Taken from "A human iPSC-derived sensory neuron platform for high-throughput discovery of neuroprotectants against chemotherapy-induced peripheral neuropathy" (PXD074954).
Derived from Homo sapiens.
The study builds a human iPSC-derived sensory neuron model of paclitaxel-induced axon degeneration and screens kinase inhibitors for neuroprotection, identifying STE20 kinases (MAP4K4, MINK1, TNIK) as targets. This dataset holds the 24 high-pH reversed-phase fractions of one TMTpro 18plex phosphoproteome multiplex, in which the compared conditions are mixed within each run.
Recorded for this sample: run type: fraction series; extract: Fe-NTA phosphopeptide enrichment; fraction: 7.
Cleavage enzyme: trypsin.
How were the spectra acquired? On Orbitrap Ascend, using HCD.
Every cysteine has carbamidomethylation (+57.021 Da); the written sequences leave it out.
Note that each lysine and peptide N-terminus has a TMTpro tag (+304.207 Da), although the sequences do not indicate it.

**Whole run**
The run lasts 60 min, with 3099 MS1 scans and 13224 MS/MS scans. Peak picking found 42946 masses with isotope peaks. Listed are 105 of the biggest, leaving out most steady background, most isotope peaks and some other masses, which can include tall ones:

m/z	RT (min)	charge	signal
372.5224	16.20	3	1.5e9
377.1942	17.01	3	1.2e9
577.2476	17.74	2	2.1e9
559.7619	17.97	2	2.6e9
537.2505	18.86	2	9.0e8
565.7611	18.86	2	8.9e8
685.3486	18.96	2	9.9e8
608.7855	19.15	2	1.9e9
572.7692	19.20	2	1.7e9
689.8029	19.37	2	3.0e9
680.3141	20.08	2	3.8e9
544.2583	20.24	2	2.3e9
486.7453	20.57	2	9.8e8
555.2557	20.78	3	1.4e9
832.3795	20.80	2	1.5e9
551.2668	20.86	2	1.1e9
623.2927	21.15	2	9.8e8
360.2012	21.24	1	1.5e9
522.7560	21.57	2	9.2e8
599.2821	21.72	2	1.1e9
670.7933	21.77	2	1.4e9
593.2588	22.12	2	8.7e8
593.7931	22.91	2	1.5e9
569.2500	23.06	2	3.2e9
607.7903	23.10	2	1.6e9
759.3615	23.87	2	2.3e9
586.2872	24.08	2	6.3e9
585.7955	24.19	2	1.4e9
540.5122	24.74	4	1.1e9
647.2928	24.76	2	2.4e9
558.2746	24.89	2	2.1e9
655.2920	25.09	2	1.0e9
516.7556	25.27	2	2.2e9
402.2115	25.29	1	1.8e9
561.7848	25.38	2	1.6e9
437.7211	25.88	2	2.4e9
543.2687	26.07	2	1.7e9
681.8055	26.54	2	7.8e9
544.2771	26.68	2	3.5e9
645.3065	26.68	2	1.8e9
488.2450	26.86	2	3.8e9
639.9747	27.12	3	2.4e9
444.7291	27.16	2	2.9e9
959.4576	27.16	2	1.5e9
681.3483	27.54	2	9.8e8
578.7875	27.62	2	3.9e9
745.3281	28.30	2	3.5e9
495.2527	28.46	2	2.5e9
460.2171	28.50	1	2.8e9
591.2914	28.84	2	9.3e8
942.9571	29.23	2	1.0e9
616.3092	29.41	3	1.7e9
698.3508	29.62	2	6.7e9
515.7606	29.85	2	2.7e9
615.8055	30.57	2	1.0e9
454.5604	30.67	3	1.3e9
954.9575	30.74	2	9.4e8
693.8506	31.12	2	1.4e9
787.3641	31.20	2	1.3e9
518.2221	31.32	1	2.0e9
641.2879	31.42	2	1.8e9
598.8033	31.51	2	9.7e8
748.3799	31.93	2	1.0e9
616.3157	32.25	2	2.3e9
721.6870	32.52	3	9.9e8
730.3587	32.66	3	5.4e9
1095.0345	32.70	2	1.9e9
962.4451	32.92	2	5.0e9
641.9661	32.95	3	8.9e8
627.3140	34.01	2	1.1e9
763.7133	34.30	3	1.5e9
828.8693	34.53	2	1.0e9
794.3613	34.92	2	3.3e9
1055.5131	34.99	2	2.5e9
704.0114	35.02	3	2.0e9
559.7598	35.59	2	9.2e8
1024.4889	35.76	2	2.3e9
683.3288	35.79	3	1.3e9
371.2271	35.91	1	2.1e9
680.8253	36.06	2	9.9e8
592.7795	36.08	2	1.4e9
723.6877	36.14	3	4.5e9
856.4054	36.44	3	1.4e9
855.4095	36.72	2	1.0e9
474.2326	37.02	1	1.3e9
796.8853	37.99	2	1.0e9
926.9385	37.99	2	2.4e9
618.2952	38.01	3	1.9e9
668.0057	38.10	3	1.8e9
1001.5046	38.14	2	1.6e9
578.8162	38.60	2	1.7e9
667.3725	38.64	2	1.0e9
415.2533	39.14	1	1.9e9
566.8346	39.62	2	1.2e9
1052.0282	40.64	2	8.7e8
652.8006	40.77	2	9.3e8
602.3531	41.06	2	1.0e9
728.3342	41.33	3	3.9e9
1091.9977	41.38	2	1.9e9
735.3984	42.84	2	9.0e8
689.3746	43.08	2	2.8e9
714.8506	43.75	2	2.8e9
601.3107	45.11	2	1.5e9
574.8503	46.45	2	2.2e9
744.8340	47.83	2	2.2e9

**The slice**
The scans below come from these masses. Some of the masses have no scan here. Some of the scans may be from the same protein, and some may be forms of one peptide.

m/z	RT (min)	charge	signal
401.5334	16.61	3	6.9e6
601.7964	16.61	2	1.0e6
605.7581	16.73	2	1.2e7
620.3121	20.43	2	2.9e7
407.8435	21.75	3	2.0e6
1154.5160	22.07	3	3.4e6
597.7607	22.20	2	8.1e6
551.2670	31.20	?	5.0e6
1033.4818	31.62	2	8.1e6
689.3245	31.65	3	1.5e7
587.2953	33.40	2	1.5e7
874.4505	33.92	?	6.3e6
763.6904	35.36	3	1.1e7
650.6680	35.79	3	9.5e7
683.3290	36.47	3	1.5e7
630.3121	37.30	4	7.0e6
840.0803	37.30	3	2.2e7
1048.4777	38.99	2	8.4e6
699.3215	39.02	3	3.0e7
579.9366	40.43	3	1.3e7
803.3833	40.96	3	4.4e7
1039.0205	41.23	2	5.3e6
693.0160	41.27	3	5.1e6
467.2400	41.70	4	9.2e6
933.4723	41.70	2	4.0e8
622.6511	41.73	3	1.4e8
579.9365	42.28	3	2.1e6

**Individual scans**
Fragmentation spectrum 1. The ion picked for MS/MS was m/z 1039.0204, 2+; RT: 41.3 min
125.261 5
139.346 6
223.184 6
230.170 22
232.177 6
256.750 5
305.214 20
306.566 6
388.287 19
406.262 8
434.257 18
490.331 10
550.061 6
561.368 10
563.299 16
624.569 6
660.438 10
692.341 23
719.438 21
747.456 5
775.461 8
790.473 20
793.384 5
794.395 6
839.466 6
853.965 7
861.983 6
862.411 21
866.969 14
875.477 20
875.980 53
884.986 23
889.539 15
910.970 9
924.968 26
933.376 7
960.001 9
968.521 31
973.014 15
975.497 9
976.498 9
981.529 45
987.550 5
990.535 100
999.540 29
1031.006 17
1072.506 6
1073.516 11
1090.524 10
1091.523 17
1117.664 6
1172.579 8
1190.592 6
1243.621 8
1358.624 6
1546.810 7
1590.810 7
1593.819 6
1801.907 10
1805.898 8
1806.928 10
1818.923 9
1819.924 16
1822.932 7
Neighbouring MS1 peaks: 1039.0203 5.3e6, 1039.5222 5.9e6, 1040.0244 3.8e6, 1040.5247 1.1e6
Sequence: EEETS(ph)IDVAGKPN (prob. 95%)
Annotated peaks:
mz,ion
692.341,b3
719.438,y4
862.411,b5-H3PO4
305.214,tag ion
790.473,y5
875.477,b11-H3PO4^2
434.257,b1
563.299,b2
889.539,y6
1090.524,b7-H3PO4
660.438,VAGK internal
561.368,AGK internal
976.498,b6-H3PO4 isotope
975.497,b6-H3PO4
406.262,a1
1358.624,b9
1117.664,y8
794.395,b4 isotope
793.384,b4
987.550,y7-NH3

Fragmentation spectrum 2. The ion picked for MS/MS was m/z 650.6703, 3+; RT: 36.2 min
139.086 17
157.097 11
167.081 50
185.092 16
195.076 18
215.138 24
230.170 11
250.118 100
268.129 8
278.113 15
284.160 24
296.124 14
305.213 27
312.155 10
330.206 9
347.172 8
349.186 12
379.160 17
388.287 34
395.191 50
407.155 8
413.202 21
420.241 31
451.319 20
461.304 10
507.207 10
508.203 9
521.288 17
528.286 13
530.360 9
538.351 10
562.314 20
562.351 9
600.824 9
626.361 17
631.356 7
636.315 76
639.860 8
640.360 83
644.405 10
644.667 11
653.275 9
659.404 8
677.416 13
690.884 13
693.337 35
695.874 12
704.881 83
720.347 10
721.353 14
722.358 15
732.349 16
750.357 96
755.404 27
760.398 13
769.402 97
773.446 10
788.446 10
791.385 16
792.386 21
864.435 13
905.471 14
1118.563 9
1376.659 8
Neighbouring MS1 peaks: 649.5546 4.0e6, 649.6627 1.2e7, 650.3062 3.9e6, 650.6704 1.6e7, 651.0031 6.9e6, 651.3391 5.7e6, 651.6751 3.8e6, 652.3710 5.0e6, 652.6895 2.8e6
Sequence: DTDGGPKEEES(-h2o)PV (prob. 85%)
Annotated peaks:
mz,ion
769.402,b9^2
750.357,b5
640.360,b7^2
704.881,b8^2
636.315,b3
395.191,y4-H2O
167.081,S(-h2o)P internal
693.337,b4
420.241,b1
305.213,tag ion
215.138,y2
284.160,y3
413.202,y4
521.288,b2
139.086,S(-h2o)P-CO internal
732.349,b5-H2O
278.113,ES(-h2o)P-H2O internal
722.358,a5
296.124,ES(-h2o)P internal
760.398,b9-H2O^2
695.874,b8-H2O^2
644.667,parent-H2O^3
644.405,GGPK internal
788.446,PKEE internal
562.351,KE internal
530.360,PK internal
653.275,y6-H2O
600.824,y8^2
659.404,PKE internal
631.356,b7-H2O^2

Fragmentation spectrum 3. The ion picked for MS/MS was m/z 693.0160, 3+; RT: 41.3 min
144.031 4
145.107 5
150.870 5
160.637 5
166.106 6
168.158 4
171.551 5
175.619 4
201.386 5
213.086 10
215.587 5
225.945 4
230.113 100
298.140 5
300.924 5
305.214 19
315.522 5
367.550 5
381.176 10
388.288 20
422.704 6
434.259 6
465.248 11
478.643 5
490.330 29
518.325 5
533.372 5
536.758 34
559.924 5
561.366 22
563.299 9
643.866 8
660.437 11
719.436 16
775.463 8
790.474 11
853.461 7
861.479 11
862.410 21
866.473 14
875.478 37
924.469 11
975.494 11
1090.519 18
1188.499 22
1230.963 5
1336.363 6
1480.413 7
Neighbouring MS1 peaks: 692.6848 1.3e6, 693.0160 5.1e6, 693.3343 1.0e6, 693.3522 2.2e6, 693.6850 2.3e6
The same neutral mass as scan 1, in a different charge state and at about the same time. Shared peaks include scan 1's b1, b2, y4 and y5.
Sequence: EEETS(ph)IDVAGKPN (prob. 55%); EEET(ph)SIDVAGKPN (prob. 45%)
The fragments leave the site open.
Annotated peaks (first sequence):
mz,ion
230.113,y2
875.478,b11-H3PO4^2
490.330,GK internal
561.366,AGK internal
1188.499,b7
862.410,b5-H3PO4
305.214,tag ion
1090.519,b7-H3PO4
719.436,y4
660.437,VAGK internal
924.469,b11^2
975.494,b6-H3PO4
790.474,y5
213.086,y2-NH3
563.299,b2
434.259,b1

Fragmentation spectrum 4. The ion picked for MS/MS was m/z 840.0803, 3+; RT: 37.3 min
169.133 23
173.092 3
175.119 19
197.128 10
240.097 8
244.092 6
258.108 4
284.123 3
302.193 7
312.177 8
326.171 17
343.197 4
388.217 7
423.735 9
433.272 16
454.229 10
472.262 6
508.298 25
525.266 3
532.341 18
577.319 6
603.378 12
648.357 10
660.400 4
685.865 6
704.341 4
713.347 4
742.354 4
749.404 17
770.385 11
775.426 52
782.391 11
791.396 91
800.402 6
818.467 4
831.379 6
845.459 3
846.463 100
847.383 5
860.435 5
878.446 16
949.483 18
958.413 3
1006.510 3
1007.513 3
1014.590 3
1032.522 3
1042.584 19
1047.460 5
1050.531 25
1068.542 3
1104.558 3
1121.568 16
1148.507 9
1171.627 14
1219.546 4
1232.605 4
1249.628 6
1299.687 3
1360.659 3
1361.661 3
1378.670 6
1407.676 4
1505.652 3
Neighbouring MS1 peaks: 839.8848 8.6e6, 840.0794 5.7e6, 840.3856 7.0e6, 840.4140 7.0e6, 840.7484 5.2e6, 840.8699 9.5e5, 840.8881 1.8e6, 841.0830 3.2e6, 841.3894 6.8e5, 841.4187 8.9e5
Sequence: QVAGDAPVEQATAETAS(ph)PVHR (prob. 99%)
Annotated peaks:
mz,ion
846.463,b6
775.426,b5
1050.531,y10-H3PO4
508.298,y4
169.133,PV-CO internal
175.119,y1
1042.584,b8
949.483,y9-H3PO4
532.341,b2
326.171,PVE internal
749.404,y7-H3PO4
878.446,y8-H3PO4
433.272,b1
1121.568,y11-H3PO4
1171.627,b9
603.378,b3
454.229,PVEQ internal
648.357,y6-H3PO4
197.128,PV internal
1148.507,y10
240.097,EQ-H2O internal
312.177,y2
1378.670,y13-H3PO4
1249.628,y12-H3PO4
244.092,AGD internal
577.319,y5-H3PO4
1047.460,y9
847.383,y7
660.400,b4
1219.546,y11
258.108,EQ internal
818.467,a6
173.092,AT internal
525.266,PVEQA internal
1014.590,a8
1299.687,b10
284.123,DAP internal

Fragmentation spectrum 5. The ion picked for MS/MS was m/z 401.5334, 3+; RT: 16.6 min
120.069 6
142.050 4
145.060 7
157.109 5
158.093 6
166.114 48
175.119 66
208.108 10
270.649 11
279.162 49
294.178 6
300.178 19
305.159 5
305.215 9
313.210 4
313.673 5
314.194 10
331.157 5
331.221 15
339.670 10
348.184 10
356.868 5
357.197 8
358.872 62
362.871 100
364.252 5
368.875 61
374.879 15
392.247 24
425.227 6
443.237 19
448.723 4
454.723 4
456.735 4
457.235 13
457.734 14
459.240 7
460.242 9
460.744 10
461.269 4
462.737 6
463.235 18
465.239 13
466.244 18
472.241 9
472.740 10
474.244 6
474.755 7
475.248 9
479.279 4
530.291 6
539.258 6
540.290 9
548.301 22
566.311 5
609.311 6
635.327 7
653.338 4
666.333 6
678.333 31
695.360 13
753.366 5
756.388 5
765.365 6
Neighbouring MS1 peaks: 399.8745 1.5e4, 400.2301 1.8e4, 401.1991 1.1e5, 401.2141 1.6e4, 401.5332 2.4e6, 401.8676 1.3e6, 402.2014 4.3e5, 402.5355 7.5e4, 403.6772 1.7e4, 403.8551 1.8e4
Sequence: SSS(ph)PERR (prob. 98%)
Annotated peaks:
mz,ion
175.119,y1
368.875,parent-H3PO4^3
279.162,y4^2
166.114,y2^2
392.247,b1
548.301,b3-H3PO4
443.237,y3-NH3
331.221,y2
270.649,y4-NH3^2
314.194,y2-NH3
540.290,y4-NH3
305.215,tag ion
158.093,y1-NH3
313.673,y5-H3PO4^2
157.109,y1-H2O
364.252,a1
313.210,y2-H2O
479.279,b2
461.269,b2-H2O

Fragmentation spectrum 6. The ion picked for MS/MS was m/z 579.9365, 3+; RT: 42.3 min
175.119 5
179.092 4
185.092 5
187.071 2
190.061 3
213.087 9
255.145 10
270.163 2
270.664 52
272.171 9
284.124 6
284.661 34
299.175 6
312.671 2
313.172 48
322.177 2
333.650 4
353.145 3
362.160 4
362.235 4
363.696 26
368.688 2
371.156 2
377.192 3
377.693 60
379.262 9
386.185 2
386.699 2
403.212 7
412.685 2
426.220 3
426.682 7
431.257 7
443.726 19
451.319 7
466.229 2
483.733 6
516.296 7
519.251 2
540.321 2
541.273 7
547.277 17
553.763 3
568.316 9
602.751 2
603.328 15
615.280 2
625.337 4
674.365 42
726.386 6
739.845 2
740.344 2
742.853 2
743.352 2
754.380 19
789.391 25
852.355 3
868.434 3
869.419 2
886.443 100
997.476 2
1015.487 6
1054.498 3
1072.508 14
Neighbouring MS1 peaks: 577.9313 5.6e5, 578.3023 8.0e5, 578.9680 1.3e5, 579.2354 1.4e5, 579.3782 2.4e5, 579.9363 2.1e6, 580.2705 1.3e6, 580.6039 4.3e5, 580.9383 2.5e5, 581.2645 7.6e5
Sequence: GS(ph)HGEPDASLMPR (prob. 99%)
Annotated peaks:
mz,ion
886.443,y8
377.693,b5-H3PO4^2
313.172,b4-H3PO4^2
674.365,y6
284.661,b3-H3PO4^2
789.391,y7
754.380,b5-H3PO4
443.726,y8^2
547.277,parent-H3PO4^3
603.328,y5
1072.508,y10
255.145,y2-NH3
272.171,y2
213.087,PD internal
568.316,b3-H3PO4
516.296,y4
426.682,b5^2
431.257,b2-H3PO4
403.212,y3
483.733,b7-H3PO4^2
1015.487,y9
284.124,GEP internal
185.092,PD-CO internal
175.119,y1
625.337,b4-H3PO4
333.650,b3^2
362.160,b4^2
362.235,b1
852.355,b5
1054.498,y10-H2O
868.434,y8-H2O
426.220,b6-H3PO4^2
615.280,PDASLM internal
386.185,y3-NH3
371.156,PDAS internal
997.476,y9-H2O
869.419,y8-NH3
519.251,b8-H3PO4^2
187.071,GE internal
602.751,b9-H2O^2

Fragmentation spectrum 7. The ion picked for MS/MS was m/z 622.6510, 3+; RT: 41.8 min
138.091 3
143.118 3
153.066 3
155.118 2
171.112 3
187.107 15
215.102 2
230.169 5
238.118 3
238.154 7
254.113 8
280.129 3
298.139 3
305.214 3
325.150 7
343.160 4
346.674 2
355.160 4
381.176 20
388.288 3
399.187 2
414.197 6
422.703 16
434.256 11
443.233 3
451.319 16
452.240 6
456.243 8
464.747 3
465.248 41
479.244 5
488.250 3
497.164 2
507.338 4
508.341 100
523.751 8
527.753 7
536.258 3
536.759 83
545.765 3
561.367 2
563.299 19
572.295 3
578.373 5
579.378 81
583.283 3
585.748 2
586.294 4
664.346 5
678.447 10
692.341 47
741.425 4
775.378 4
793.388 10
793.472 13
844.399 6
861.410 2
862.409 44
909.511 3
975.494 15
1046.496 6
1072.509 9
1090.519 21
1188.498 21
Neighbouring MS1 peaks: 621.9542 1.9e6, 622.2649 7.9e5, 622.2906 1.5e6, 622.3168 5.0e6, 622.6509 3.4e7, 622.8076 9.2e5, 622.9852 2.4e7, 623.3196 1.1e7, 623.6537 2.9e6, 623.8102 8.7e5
Against scan 1, the neutral mass is about 211.10 Da lighter. Shared peaks include scan 1's b1, b2, b3 and b4. Moved by the same mass: that scan's y4 to 508.341 (y2 here), y5 to 579.378 (y3 here), y6 to 678.447 (y4 here).
Sequence: EEETS(ph)IDVAGK (prob. 98%)
Annotated peaks:
mz,ion
508.341,y2
579.378,y3
692.341,b3
862.409,b5-H3PO4
1188.498,b7
1090.519,b7-H3PO4
563.299,b2
451.319,y1
975.494,b6-H3PO4
187.107,DV-CO internal
793.472,y5
434.256,b1
793.388,b4
678.447,y4
664.346,a3
775.378,b4-H2O
343.160,DVAG internal
305.214,tag ion
143.118,VA-CO internal
171.112,VA internal
497.164,TS(ph)ID internal
561.367,y3-H2O
215.102,DV internal

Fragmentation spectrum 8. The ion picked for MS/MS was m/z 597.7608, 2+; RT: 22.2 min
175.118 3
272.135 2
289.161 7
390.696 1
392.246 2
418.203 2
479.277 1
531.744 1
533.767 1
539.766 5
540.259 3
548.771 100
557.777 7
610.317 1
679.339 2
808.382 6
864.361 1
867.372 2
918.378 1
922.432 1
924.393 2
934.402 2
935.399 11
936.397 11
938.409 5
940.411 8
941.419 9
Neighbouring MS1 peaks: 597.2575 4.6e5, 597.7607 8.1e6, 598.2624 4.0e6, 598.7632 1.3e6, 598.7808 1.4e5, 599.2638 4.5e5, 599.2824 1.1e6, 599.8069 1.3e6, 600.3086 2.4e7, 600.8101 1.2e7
Sequence: SSMS(ph)ENR (prob. 99%)
Annotated peaks:
mz,ion
548.771,parent-H3PO4^2
289.161,y2
808.382,b5-H3PO4
175.118,y1
272.135,y2-NH3
418.203,y3
679.339,b4-H3PO4
392.246,b1
922.432,b6-H3PO4
479.277,b2
610.317,b3

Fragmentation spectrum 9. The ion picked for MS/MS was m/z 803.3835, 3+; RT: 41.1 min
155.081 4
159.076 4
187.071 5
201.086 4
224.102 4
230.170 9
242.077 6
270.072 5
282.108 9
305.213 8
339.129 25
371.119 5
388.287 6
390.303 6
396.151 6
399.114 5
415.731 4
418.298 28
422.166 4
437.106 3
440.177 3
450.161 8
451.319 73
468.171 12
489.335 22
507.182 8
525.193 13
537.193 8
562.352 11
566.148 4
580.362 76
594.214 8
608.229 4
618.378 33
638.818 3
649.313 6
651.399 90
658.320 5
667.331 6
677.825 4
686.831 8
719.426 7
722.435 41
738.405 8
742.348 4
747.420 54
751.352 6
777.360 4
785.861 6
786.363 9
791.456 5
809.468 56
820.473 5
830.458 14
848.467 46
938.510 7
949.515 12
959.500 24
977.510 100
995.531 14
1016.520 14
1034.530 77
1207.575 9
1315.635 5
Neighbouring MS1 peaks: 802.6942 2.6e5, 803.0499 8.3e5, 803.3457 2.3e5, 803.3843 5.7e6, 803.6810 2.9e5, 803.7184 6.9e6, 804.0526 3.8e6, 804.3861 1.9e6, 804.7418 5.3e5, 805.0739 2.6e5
Sequence: LAEETEGPS(ph)DGESAAEK (prob. 99%)
Annotated peaks:
mz,ion
977.510,b6
651.399,y3
1034.530,b7
580.362,y2
451.319,y1
809.468,y5
747.420,b4
848.467,b5
722.435,y4
618.378,b3
418.298,b1
959.500,b6-H2O
489.335,b2
830.458,b5-H2O
995.531,y7
1016.520,b7-H2O
949.515,a6
562.352,y2-H2O
305.213,tag ion
938.510,y6
719.426,a4
390.303,a1
667.331,y11-H3PO4^2
187.071,EG internal
1315.635,b10-H3PO4
791.456,y5-H2O
820.473,a5
159.076,SA internal
201.086,AE internal
155.081,GP internal
566.148,PS(ph)DGE internal
638.818,y10-H3PO4^2
437.106,GPS(ph)D internal

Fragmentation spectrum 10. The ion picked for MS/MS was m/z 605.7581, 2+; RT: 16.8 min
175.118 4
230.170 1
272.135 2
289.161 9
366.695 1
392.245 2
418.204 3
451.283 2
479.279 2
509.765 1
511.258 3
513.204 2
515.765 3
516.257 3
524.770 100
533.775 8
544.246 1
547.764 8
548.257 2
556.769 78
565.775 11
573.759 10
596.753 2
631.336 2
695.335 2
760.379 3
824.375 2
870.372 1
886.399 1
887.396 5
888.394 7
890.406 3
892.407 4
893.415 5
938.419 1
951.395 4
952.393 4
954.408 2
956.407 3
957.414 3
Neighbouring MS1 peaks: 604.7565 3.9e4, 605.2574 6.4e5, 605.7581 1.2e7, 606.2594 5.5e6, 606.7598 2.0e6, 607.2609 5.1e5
Relative to scan 8, the neutral mass is about 15.99 Da heavier. Recurring here: that scan's b1, b2, y1, y2 and y3.
Sequence: SSM(ox)S(ph)ENR (prob. 95%)
Annotated peaks:
mz,ion
556.769,parent-H3PO4^2
573.759,parent-CH4SO^2
289.161,y2
175.118,y1
418.204,y3
596.753,parent-H2O^2
824.375,b5-H3PO4
272.135,y2-NH3
451.283,a2
392.245,b1
695.335,b4-H3PO4
479.279,b2
938.419,b6-H3PO4

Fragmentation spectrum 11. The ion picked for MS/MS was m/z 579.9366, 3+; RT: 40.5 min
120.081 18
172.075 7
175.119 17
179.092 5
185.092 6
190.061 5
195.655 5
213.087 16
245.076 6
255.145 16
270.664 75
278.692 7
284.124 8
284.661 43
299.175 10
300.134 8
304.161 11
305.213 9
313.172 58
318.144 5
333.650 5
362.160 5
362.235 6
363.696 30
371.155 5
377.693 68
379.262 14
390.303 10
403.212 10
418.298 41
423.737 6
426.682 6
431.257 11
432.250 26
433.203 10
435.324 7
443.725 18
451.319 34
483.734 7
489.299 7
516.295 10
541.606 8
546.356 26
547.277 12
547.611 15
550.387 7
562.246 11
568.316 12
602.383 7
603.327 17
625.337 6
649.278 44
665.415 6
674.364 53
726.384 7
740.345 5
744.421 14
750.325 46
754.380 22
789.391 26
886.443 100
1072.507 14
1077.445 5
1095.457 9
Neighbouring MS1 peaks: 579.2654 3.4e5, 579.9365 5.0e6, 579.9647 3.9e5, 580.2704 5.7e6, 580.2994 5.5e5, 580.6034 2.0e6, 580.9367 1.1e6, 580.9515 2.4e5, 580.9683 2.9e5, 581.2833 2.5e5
Same precursor as scan 6, but 2 min earlier. Recurring here: that scan's y3, y4, y5, y6, y7, y8, y8^2 and y10.
Sequence: GS(ph)HGEPDASLMPR (prob. 99%)
Annotated peaks:
mz,ion
886.443,y8
377.693,b5-H3PO4^2
313.172,b4-H3PO4^2
674.364,y6
284.661,b3-H3PO4^2
789.391,y7
754.380,b5-H3PO4
443.725,y8^2
603.327,y5
175.119,y1
213.087,PD internal
255.145,y2-NH3
547.611,parent-H3PO4^3 isotope
1072.507,y10
547.277,parent-H3PO4^3
568.316,b3-H3PO4
431.257,b2-H3PO4
516.295,y4
403.212,y3
305.213,tag ion
284.124,GEP internal
483.734,b7-H3PO4^2
625.337,b4-H3PO4
426.682,b5^2
362.235,b1
185.092,PD-CO internal
362.160,b4^2
371.155,PDAS internal
333.650,b3^2

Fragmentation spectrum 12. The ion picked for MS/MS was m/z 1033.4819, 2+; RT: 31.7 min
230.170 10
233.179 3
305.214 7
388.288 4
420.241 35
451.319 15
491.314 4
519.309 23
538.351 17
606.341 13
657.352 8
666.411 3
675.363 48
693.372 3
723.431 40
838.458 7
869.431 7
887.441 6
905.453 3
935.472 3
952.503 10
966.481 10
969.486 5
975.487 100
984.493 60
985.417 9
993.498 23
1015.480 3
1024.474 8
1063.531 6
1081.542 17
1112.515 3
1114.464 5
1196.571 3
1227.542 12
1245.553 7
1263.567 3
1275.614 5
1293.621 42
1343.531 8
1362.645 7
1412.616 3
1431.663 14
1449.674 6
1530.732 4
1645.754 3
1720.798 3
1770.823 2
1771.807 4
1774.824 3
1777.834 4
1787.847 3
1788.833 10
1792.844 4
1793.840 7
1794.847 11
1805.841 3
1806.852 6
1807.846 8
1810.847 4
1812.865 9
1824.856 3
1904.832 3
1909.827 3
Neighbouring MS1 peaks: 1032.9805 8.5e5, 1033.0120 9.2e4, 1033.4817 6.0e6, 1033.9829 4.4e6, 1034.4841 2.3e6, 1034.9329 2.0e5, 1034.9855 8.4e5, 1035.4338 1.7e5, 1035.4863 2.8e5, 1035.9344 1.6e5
Sequence: DVSS(ph)PDENN(deam)GQSK (prob. 90%)
Annotated peaks:
mz,ion
984.493,parent-H3PO4^2
675.363,b4-H3PO4
1293.621,y9
723.431,y4
420.241,b1
519.309,b2
538.351,y2
1081.542,y7
451.319,y1
606.341,b3
952.503,y6
985.417,b6
1024.474,parent-H2O^2
1343.531,b9
838.458,y5
305.214,tag ion
1362.645,y10-H3PO4
1245.553,b9-H3PO4
1449.674,y11-H3PO4
1063.531,y7-H2O
887.441,b6-H3PO4
1114.464,b7
1275.614,y9-H2O
491.314,a2
1196.571,y8
666.411,y3
935.472,y6-NH3

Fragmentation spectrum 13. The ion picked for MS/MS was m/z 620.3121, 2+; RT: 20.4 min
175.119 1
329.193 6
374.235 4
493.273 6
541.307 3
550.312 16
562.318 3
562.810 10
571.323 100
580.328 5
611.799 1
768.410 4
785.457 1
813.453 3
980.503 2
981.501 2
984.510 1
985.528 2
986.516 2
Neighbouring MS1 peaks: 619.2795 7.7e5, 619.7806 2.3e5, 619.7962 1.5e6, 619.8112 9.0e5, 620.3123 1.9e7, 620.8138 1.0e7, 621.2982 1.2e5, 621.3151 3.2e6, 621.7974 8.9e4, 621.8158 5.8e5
Sequence: S(ph)PGREPGR (prob. 90%)
Annotated peaks:
mz,ion
571.323,parent-H3PO4^2
329.193,y3
768.410,y7
813.453,b5-H3PO4
175.119,y1
611.799,parent-NH3^2

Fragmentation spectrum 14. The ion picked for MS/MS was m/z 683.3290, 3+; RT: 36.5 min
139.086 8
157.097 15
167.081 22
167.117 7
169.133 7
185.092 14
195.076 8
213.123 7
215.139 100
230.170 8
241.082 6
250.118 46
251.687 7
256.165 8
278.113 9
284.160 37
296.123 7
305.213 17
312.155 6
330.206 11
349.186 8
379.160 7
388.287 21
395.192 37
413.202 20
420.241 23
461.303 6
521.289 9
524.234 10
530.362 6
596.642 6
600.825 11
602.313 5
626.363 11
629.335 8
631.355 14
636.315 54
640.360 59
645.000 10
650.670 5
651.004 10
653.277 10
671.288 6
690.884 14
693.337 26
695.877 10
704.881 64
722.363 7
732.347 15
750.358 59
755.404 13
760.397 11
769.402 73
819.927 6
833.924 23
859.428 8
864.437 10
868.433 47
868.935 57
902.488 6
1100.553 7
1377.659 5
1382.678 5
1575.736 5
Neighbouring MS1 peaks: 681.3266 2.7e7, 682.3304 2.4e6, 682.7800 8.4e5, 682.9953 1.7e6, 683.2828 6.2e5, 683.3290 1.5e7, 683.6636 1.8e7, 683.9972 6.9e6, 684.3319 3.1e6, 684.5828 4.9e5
Relative to scan 2, this peptide measures about 97.98 Da heavier. Recurring here: scan 2's b2, b3, b4, b5, b7^2, b8^2, b9^2 and y2.
Sequence: DTDGGPKEEES(ph)PV (prob. 99%)
Annotated peaks:
mz,ion
215.139,y2
769.402,b9^2
704.881,b8^2
640.360,b7^2
750.358,b5
868.935,b11-H3PO4^2 isotope
636.315,b3
868.433,b11-H3PO4^2
284.160,y3-H3PO4
693.337,b4
420.241,b1
833.924,b10^2
413.202,y4-H3PO4
305.213,tag ion
732.347,b5-H2O
631.355,b7-H2O^2
760.397,b9-H2O^2
600.825,y8-H3PO4^2
695.877,b8-H2O^2
651.004,parent-H3PO4^3 isotope
521.289,b2
629.335,y9-H3PO4^2
722.363,a5
671.288,y6-H3PO4
530.362,PK internal
650.670,parent-H3PO4^3

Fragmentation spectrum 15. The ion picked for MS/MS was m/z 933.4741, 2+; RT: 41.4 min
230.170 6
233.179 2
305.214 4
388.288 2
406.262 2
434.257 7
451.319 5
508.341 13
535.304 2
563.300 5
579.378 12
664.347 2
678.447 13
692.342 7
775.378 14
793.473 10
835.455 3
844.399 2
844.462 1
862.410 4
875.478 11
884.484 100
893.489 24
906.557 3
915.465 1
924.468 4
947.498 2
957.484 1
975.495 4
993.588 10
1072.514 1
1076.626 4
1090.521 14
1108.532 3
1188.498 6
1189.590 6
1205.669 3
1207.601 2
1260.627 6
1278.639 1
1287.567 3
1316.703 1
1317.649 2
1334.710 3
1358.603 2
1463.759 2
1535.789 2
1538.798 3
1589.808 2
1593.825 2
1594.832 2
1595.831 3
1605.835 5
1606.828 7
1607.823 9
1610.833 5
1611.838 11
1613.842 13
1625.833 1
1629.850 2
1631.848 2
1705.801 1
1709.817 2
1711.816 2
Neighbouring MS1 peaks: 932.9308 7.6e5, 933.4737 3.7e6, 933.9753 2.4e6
Same neutral mass as scan 7, at another charge and at about the same time. A modification may sit on another residue here, which would move the fragments between the two sites. The peaks in common include that scan's b2, b3, b7, y1, y2, y3, y4 and y5.
Sequence: EEET(ph)SIDVAGK (prob. 95%)
Annotated peaks:
mz,ion
884.484,parent-H3PO4^2
775.378,b4-H3PO4
1090.521,b7-H3PO4
678.447,y4
508.341,y2
579.378,y3
993.588,y7
793.473,y5
692.342,b3
434.257,b1
1189.590,b8-H3PO4
1260.627,b9-H3PO4
1188.498,b7
563.300,b2
451.319,y1
1076.626,y8-H3PO4
862.410,b5-H3PO4
305.214,tag ion
924.468,parent-H2O^2
975.495,b6-H3PO4
906.557,y6
1334.710,y10-H3PO4
1205.669,y9-H3PO4
1287.567,b8
1317.649,b10-H3PO4
1358.603,b9
664.347,a3
406.262,a1
535.304,a2

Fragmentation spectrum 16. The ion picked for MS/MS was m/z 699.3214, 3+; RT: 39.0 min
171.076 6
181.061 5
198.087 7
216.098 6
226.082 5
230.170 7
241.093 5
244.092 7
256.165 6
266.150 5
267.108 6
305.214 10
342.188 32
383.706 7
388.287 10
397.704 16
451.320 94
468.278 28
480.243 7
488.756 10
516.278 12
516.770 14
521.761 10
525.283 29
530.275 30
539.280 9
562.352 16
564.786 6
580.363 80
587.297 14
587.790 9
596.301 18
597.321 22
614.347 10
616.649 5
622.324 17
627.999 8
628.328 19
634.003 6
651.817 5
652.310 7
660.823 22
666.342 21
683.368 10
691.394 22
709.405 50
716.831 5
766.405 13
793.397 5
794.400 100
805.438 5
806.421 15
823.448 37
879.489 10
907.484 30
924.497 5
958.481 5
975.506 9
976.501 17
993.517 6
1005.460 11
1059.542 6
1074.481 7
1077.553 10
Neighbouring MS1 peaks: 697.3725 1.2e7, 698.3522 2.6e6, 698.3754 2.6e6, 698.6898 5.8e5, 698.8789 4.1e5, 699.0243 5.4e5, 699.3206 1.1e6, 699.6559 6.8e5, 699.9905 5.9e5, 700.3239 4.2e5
Sequence: YES(ph)QLS(ph)TNEEK (prob. 99%)
Annotated peaks:
mz,ion
794.400,b4-H3PO4
451.320,y1
580.363,y2
709.405,y3
823.448,y4
907.484,b5-H3PO4
468.278,b1
597.321,b2
691.394,y3-H2O
666.342,b3-H3PO4
562.352,y2-H2O
806.421,y4-NH3
1005.460,b5
305.214,tag ion
198.087,TN-H2O internal
244.092,NE internal
1074.481,b6-H3PO4
216.098,TN internal
993.517,y6-H3PO4
924.497,y5
805.438,y4-H2O
226.082,NE-H2O internal

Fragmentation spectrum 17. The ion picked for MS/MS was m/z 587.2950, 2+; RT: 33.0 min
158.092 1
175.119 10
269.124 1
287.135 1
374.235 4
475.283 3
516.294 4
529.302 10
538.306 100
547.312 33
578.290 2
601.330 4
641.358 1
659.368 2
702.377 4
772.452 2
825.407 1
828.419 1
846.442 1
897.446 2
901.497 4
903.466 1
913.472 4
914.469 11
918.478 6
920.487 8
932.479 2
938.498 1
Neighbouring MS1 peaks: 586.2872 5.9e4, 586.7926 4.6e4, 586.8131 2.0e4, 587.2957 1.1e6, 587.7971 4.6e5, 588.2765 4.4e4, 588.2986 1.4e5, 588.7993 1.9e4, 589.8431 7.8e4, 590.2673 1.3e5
Sequence: S(ph)TPSLER (prob. 98%)
Annotated peaks:
mz,ion
538.306,parent-H3PO4^2
175.119,y1
702.377,y6
601.330,y5
901.497,b6-H3PO4
475.283,b2-H3PO4
659.368,b4-H3PO4
578.290,parent-H2O^2
772.452,b5-H3PO4
158.092,y1-NH3
287.135,y2-NH3

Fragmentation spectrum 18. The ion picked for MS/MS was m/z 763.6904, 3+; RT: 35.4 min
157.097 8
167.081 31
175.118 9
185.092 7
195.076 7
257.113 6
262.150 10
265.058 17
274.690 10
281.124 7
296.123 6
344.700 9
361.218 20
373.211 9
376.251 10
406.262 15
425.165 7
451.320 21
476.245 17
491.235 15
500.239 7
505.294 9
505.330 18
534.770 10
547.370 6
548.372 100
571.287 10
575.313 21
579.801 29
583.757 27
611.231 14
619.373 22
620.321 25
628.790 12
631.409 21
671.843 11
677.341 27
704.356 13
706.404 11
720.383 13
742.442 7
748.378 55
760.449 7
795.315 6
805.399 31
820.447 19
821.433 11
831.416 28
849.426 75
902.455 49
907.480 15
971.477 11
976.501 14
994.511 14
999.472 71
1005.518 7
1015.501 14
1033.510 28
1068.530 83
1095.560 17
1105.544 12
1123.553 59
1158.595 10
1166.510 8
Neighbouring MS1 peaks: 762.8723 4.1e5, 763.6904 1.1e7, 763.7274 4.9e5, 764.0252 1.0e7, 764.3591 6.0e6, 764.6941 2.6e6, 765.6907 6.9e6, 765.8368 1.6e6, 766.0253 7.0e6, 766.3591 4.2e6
Sequence: TVNSGGSSEPS(ph)PTEVDVSR (prob. 99%)
Annotated peaks:
mz,ion
1068.530,y10-H3PO4
1123.553,b9
902.455,y8
805.399,y7
583.757,y10^2
619.373,b3
575.313,y5
361.218,y3
820.447,b6
505.330,b2
476.245,y4
1095.560,a9
907.480,b7
406.262,b1
976.501,b8-H2O
994.511,b8
704.356,y6
1105.544,b9-H2O
971.477,y9-H3PO4
706.404,b4
534.770,y10-H3PO4^2
262.150,y2
175.118,y1
1166.510,y10

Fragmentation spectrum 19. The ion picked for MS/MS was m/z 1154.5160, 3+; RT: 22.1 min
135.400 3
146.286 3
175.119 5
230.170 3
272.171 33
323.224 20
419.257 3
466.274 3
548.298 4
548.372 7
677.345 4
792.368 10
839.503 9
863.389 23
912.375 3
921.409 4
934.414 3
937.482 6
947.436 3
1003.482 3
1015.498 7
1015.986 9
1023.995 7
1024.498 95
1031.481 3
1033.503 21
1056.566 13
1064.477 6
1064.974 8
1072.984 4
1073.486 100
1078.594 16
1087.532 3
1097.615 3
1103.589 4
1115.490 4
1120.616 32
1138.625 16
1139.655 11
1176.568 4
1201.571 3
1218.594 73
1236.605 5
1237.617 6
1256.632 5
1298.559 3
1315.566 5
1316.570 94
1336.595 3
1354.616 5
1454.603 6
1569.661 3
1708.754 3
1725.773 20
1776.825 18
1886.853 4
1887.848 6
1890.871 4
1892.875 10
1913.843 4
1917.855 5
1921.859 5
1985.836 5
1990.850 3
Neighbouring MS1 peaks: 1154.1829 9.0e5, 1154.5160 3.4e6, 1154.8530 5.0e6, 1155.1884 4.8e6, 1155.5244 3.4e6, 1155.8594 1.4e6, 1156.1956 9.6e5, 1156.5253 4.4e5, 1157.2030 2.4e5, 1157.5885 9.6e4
Sequence: no confident match

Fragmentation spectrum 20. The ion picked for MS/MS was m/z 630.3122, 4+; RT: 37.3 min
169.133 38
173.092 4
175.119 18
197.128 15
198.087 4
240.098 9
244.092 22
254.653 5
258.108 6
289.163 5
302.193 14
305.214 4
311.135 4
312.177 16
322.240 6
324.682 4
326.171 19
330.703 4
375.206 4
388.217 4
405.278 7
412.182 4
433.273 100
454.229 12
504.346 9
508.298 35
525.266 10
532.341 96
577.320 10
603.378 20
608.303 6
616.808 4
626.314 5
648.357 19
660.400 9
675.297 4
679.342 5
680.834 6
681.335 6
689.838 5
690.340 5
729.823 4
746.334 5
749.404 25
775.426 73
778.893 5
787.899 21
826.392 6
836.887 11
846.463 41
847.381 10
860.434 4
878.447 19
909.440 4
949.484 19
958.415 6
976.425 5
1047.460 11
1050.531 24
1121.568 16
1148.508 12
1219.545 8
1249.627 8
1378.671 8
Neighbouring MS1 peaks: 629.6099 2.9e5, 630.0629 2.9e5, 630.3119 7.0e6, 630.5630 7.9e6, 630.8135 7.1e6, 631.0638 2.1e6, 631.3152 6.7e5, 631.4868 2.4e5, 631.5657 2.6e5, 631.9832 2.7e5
The same neutral mass as scan 4, in a different charge state and at about the same time. The peaks in common include that scan's b6, y1, y2, y4, y7, y9, y10 and y11.
Sequence: QVAGDAPVEQATAETAS(ph)PVHR (prob. 99%)
Annotated peaks:
mz,ion
433.273,b1
532.341,b2
775.426,b5
846.463,b6
169.133,PV-CO internal
508.298,y4
749.404,y7-H3PO4
1050.531,y10-H3PO4
244.092,AGD internal
787.899,y15-H3PO4^2
603.378,b3
949.484,y9-H3PO4
878.447,y8-H3PO4
648.357,y6-H3PO4
326.171,PVE internal
175.119,y1
312.177,y2
1121.568,y11-H3PO4
197.128,PV internal
1148.508,y10
454.229,PVEQ internal
836.887,y15^2
1047.460,y9
847.381,y7
525.266,PVEQA internal
577.320,y5-H3PO4
504.346,a2
660.400,b4
240.098,EQ-H2O internal
1219.545,y11
1378.671,y13-H3PO4
1249.627,y12-H3PO4
405.278,a1
258.108,EQ internal
690.340,y13-H3PO4^2 isotope
689.838,y13-H3PO4^2
746.334,y6
976.425,y8
254.653,y4^2
289.163,y5-H3PO4^2
626.314,PVEQAT internal
675.297,y5
375.206,y7-H3PO4^2
324.682,y6-H3PO4^2
909.440,y18-H3PO4^2
173.092,AT internal
305.214,tag ion
729.823,y13-H2O^2

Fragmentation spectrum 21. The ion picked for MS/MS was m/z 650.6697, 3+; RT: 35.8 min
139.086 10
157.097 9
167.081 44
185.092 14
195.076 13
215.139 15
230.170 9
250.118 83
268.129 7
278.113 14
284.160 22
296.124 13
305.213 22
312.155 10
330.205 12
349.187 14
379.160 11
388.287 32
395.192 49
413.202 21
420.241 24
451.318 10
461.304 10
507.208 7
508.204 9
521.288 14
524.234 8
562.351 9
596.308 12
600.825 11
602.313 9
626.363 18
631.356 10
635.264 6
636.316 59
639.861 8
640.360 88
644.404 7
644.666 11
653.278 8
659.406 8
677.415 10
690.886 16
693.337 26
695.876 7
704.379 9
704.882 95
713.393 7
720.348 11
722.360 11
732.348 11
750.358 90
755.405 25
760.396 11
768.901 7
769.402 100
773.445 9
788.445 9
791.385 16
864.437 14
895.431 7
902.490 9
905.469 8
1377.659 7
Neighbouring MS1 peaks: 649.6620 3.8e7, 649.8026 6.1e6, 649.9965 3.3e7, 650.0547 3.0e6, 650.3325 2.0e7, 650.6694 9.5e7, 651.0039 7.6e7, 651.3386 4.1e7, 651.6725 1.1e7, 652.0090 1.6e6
Same precursor as scan 2 and at about the same time. The peaks in common include that scan's b5, b7^2, b8^2, b9^2, y2, y3, y4 and y8^2.
Sequence: DTDGGPKEEES(-h2o)PV (prob. 85%)
Annotated peaks:
mz,ion
769.402,b9^2
704.882,b8^2
750.358,b5
640.360,b7^2
636.316,b3
395.192,y4-H2O
167.081,S(-h2o)P internal
693.337,b4
420.241,b1
305.213,tag ion
284.160,y3
413.202,y4
215.139,y2
278.113,ES(-h2o)P-H2O internal
521.288,b2
296.124,ES(-h2o)P internal
722.360,a5
644.666,parent-H2O^3
600.825,y8^2
760.396,b9-H2O^2
732.348,b5-H2O
139.086,S(-h2o)P-CO internal
631.356,b7-H2O^2
562.351,KE internal
788.445,PKEE internal
524.234,y5-H2O
659.406,PKE internal
653.278,y6-H2O
644.404,GGPK internal
695.876,b8-H2O^2

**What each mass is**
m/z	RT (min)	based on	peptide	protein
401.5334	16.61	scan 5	SSS(ph)PERR	GLCCI1
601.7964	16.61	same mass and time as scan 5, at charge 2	SSS(ph)PERR	GLCCI1
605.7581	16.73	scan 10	SSM(ox)S(ph)ENR	IQSEC1
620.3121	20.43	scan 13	S(ph)PGREPGR	CELSR1
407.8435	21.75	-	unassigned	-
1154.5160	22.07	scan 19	unassigned	-
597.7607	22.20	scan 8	SSMS(ph)ENR	IQSEC1
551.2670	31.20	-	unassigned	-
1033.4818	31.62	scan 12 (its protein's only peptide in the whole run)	DVSS(ph)PDENN(deam)GQSK	ZBTB14 (rests on one peptide)
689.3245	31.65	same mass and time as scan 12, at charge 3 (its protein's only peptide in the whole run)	DVSS(ph)PDENN(deam)GQSK	ZBTB14 (rests on one peptide)
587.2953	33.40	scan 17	S(ph)TPSLER	IQSEC1
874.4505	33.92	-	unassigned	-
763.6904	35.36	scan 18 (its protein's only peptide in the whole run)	TVNSGGSSEPS(ph)PTEVDVSR	FBXO38 (rests on one peptide)
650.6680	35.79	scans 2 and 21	DTDGGPKEEES(-h2o)PV	SLC16A1
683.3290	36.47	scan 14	DTDGGPKEEES(ph)PV	SLC16A1
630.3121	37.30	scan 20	QVAGDAPVEQATAETAS(ph)PVHR	RREB1
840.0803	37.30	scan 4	QVAGDAPVEQATAETAS(ph)PVHR	RREB1
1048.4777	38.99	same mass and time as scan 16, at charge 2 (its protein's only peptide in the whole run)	YES(ph)QLS(ph)TNEEK	SLC39A6 (rests on one peptide)
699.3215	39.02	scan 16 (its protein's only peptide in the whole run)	YES(ph)QLS(ph)TNEEK	SLC39A6 (rests on one peptide)
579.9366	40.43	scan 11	GS(ph)HGEPDASLMPR	CELSR1
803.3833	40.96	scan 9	LAEETEGPS(ph)DGESAAEK	RREB1
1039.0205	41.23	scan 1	EEETS(ph)IDVAGKPN	SLC16A1
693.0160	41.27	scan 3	EEETS(ph)IDVAGKPN (site uncertain)	SLC16A1
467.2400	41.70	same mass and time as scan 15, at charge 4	EEET(ph)SIDVAGK	SLC16A1
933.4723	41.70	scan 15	EEET(ph)SIDVAGK	SLC16A1
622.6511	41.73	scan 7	EEETS(ph)IDVAGK	SLC16A1
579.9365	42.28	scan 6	GS(ph)HGEPDASLMPR	CELSR1

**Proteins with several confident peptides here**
- Scans 1, 2, 3, 7, 14, 15 and 21: 3 peptides of Monocarboxylate transporter 1 (SLC16A1, P53985). These scans cover residues 463-475 and 488-500 of its 500 residues.
- Scans 4, 9 and 20: 2 peptides of Ras-responsive element-binding protein 1 (RREB1, Q92766). These scans cover residues 1304-1324 and 1467-1483 of its 1687 residues.
- Scans 6, 11 and 13: 2 peptides of Cadherin EGF LAG seven-pass G-type receptor 1 (CELSR1, Q9NYQ6). These scans cover residues 2783-2795 and 2982-2989 of its 3014 residues.
- Scans 8, 10 and 17: 2 peptides of IQ motif and SEC7 domain-containing protein 1 (IQSEC1, Q6DN90). These scans cover residues 159-165 and 361-367 of its 963 residues.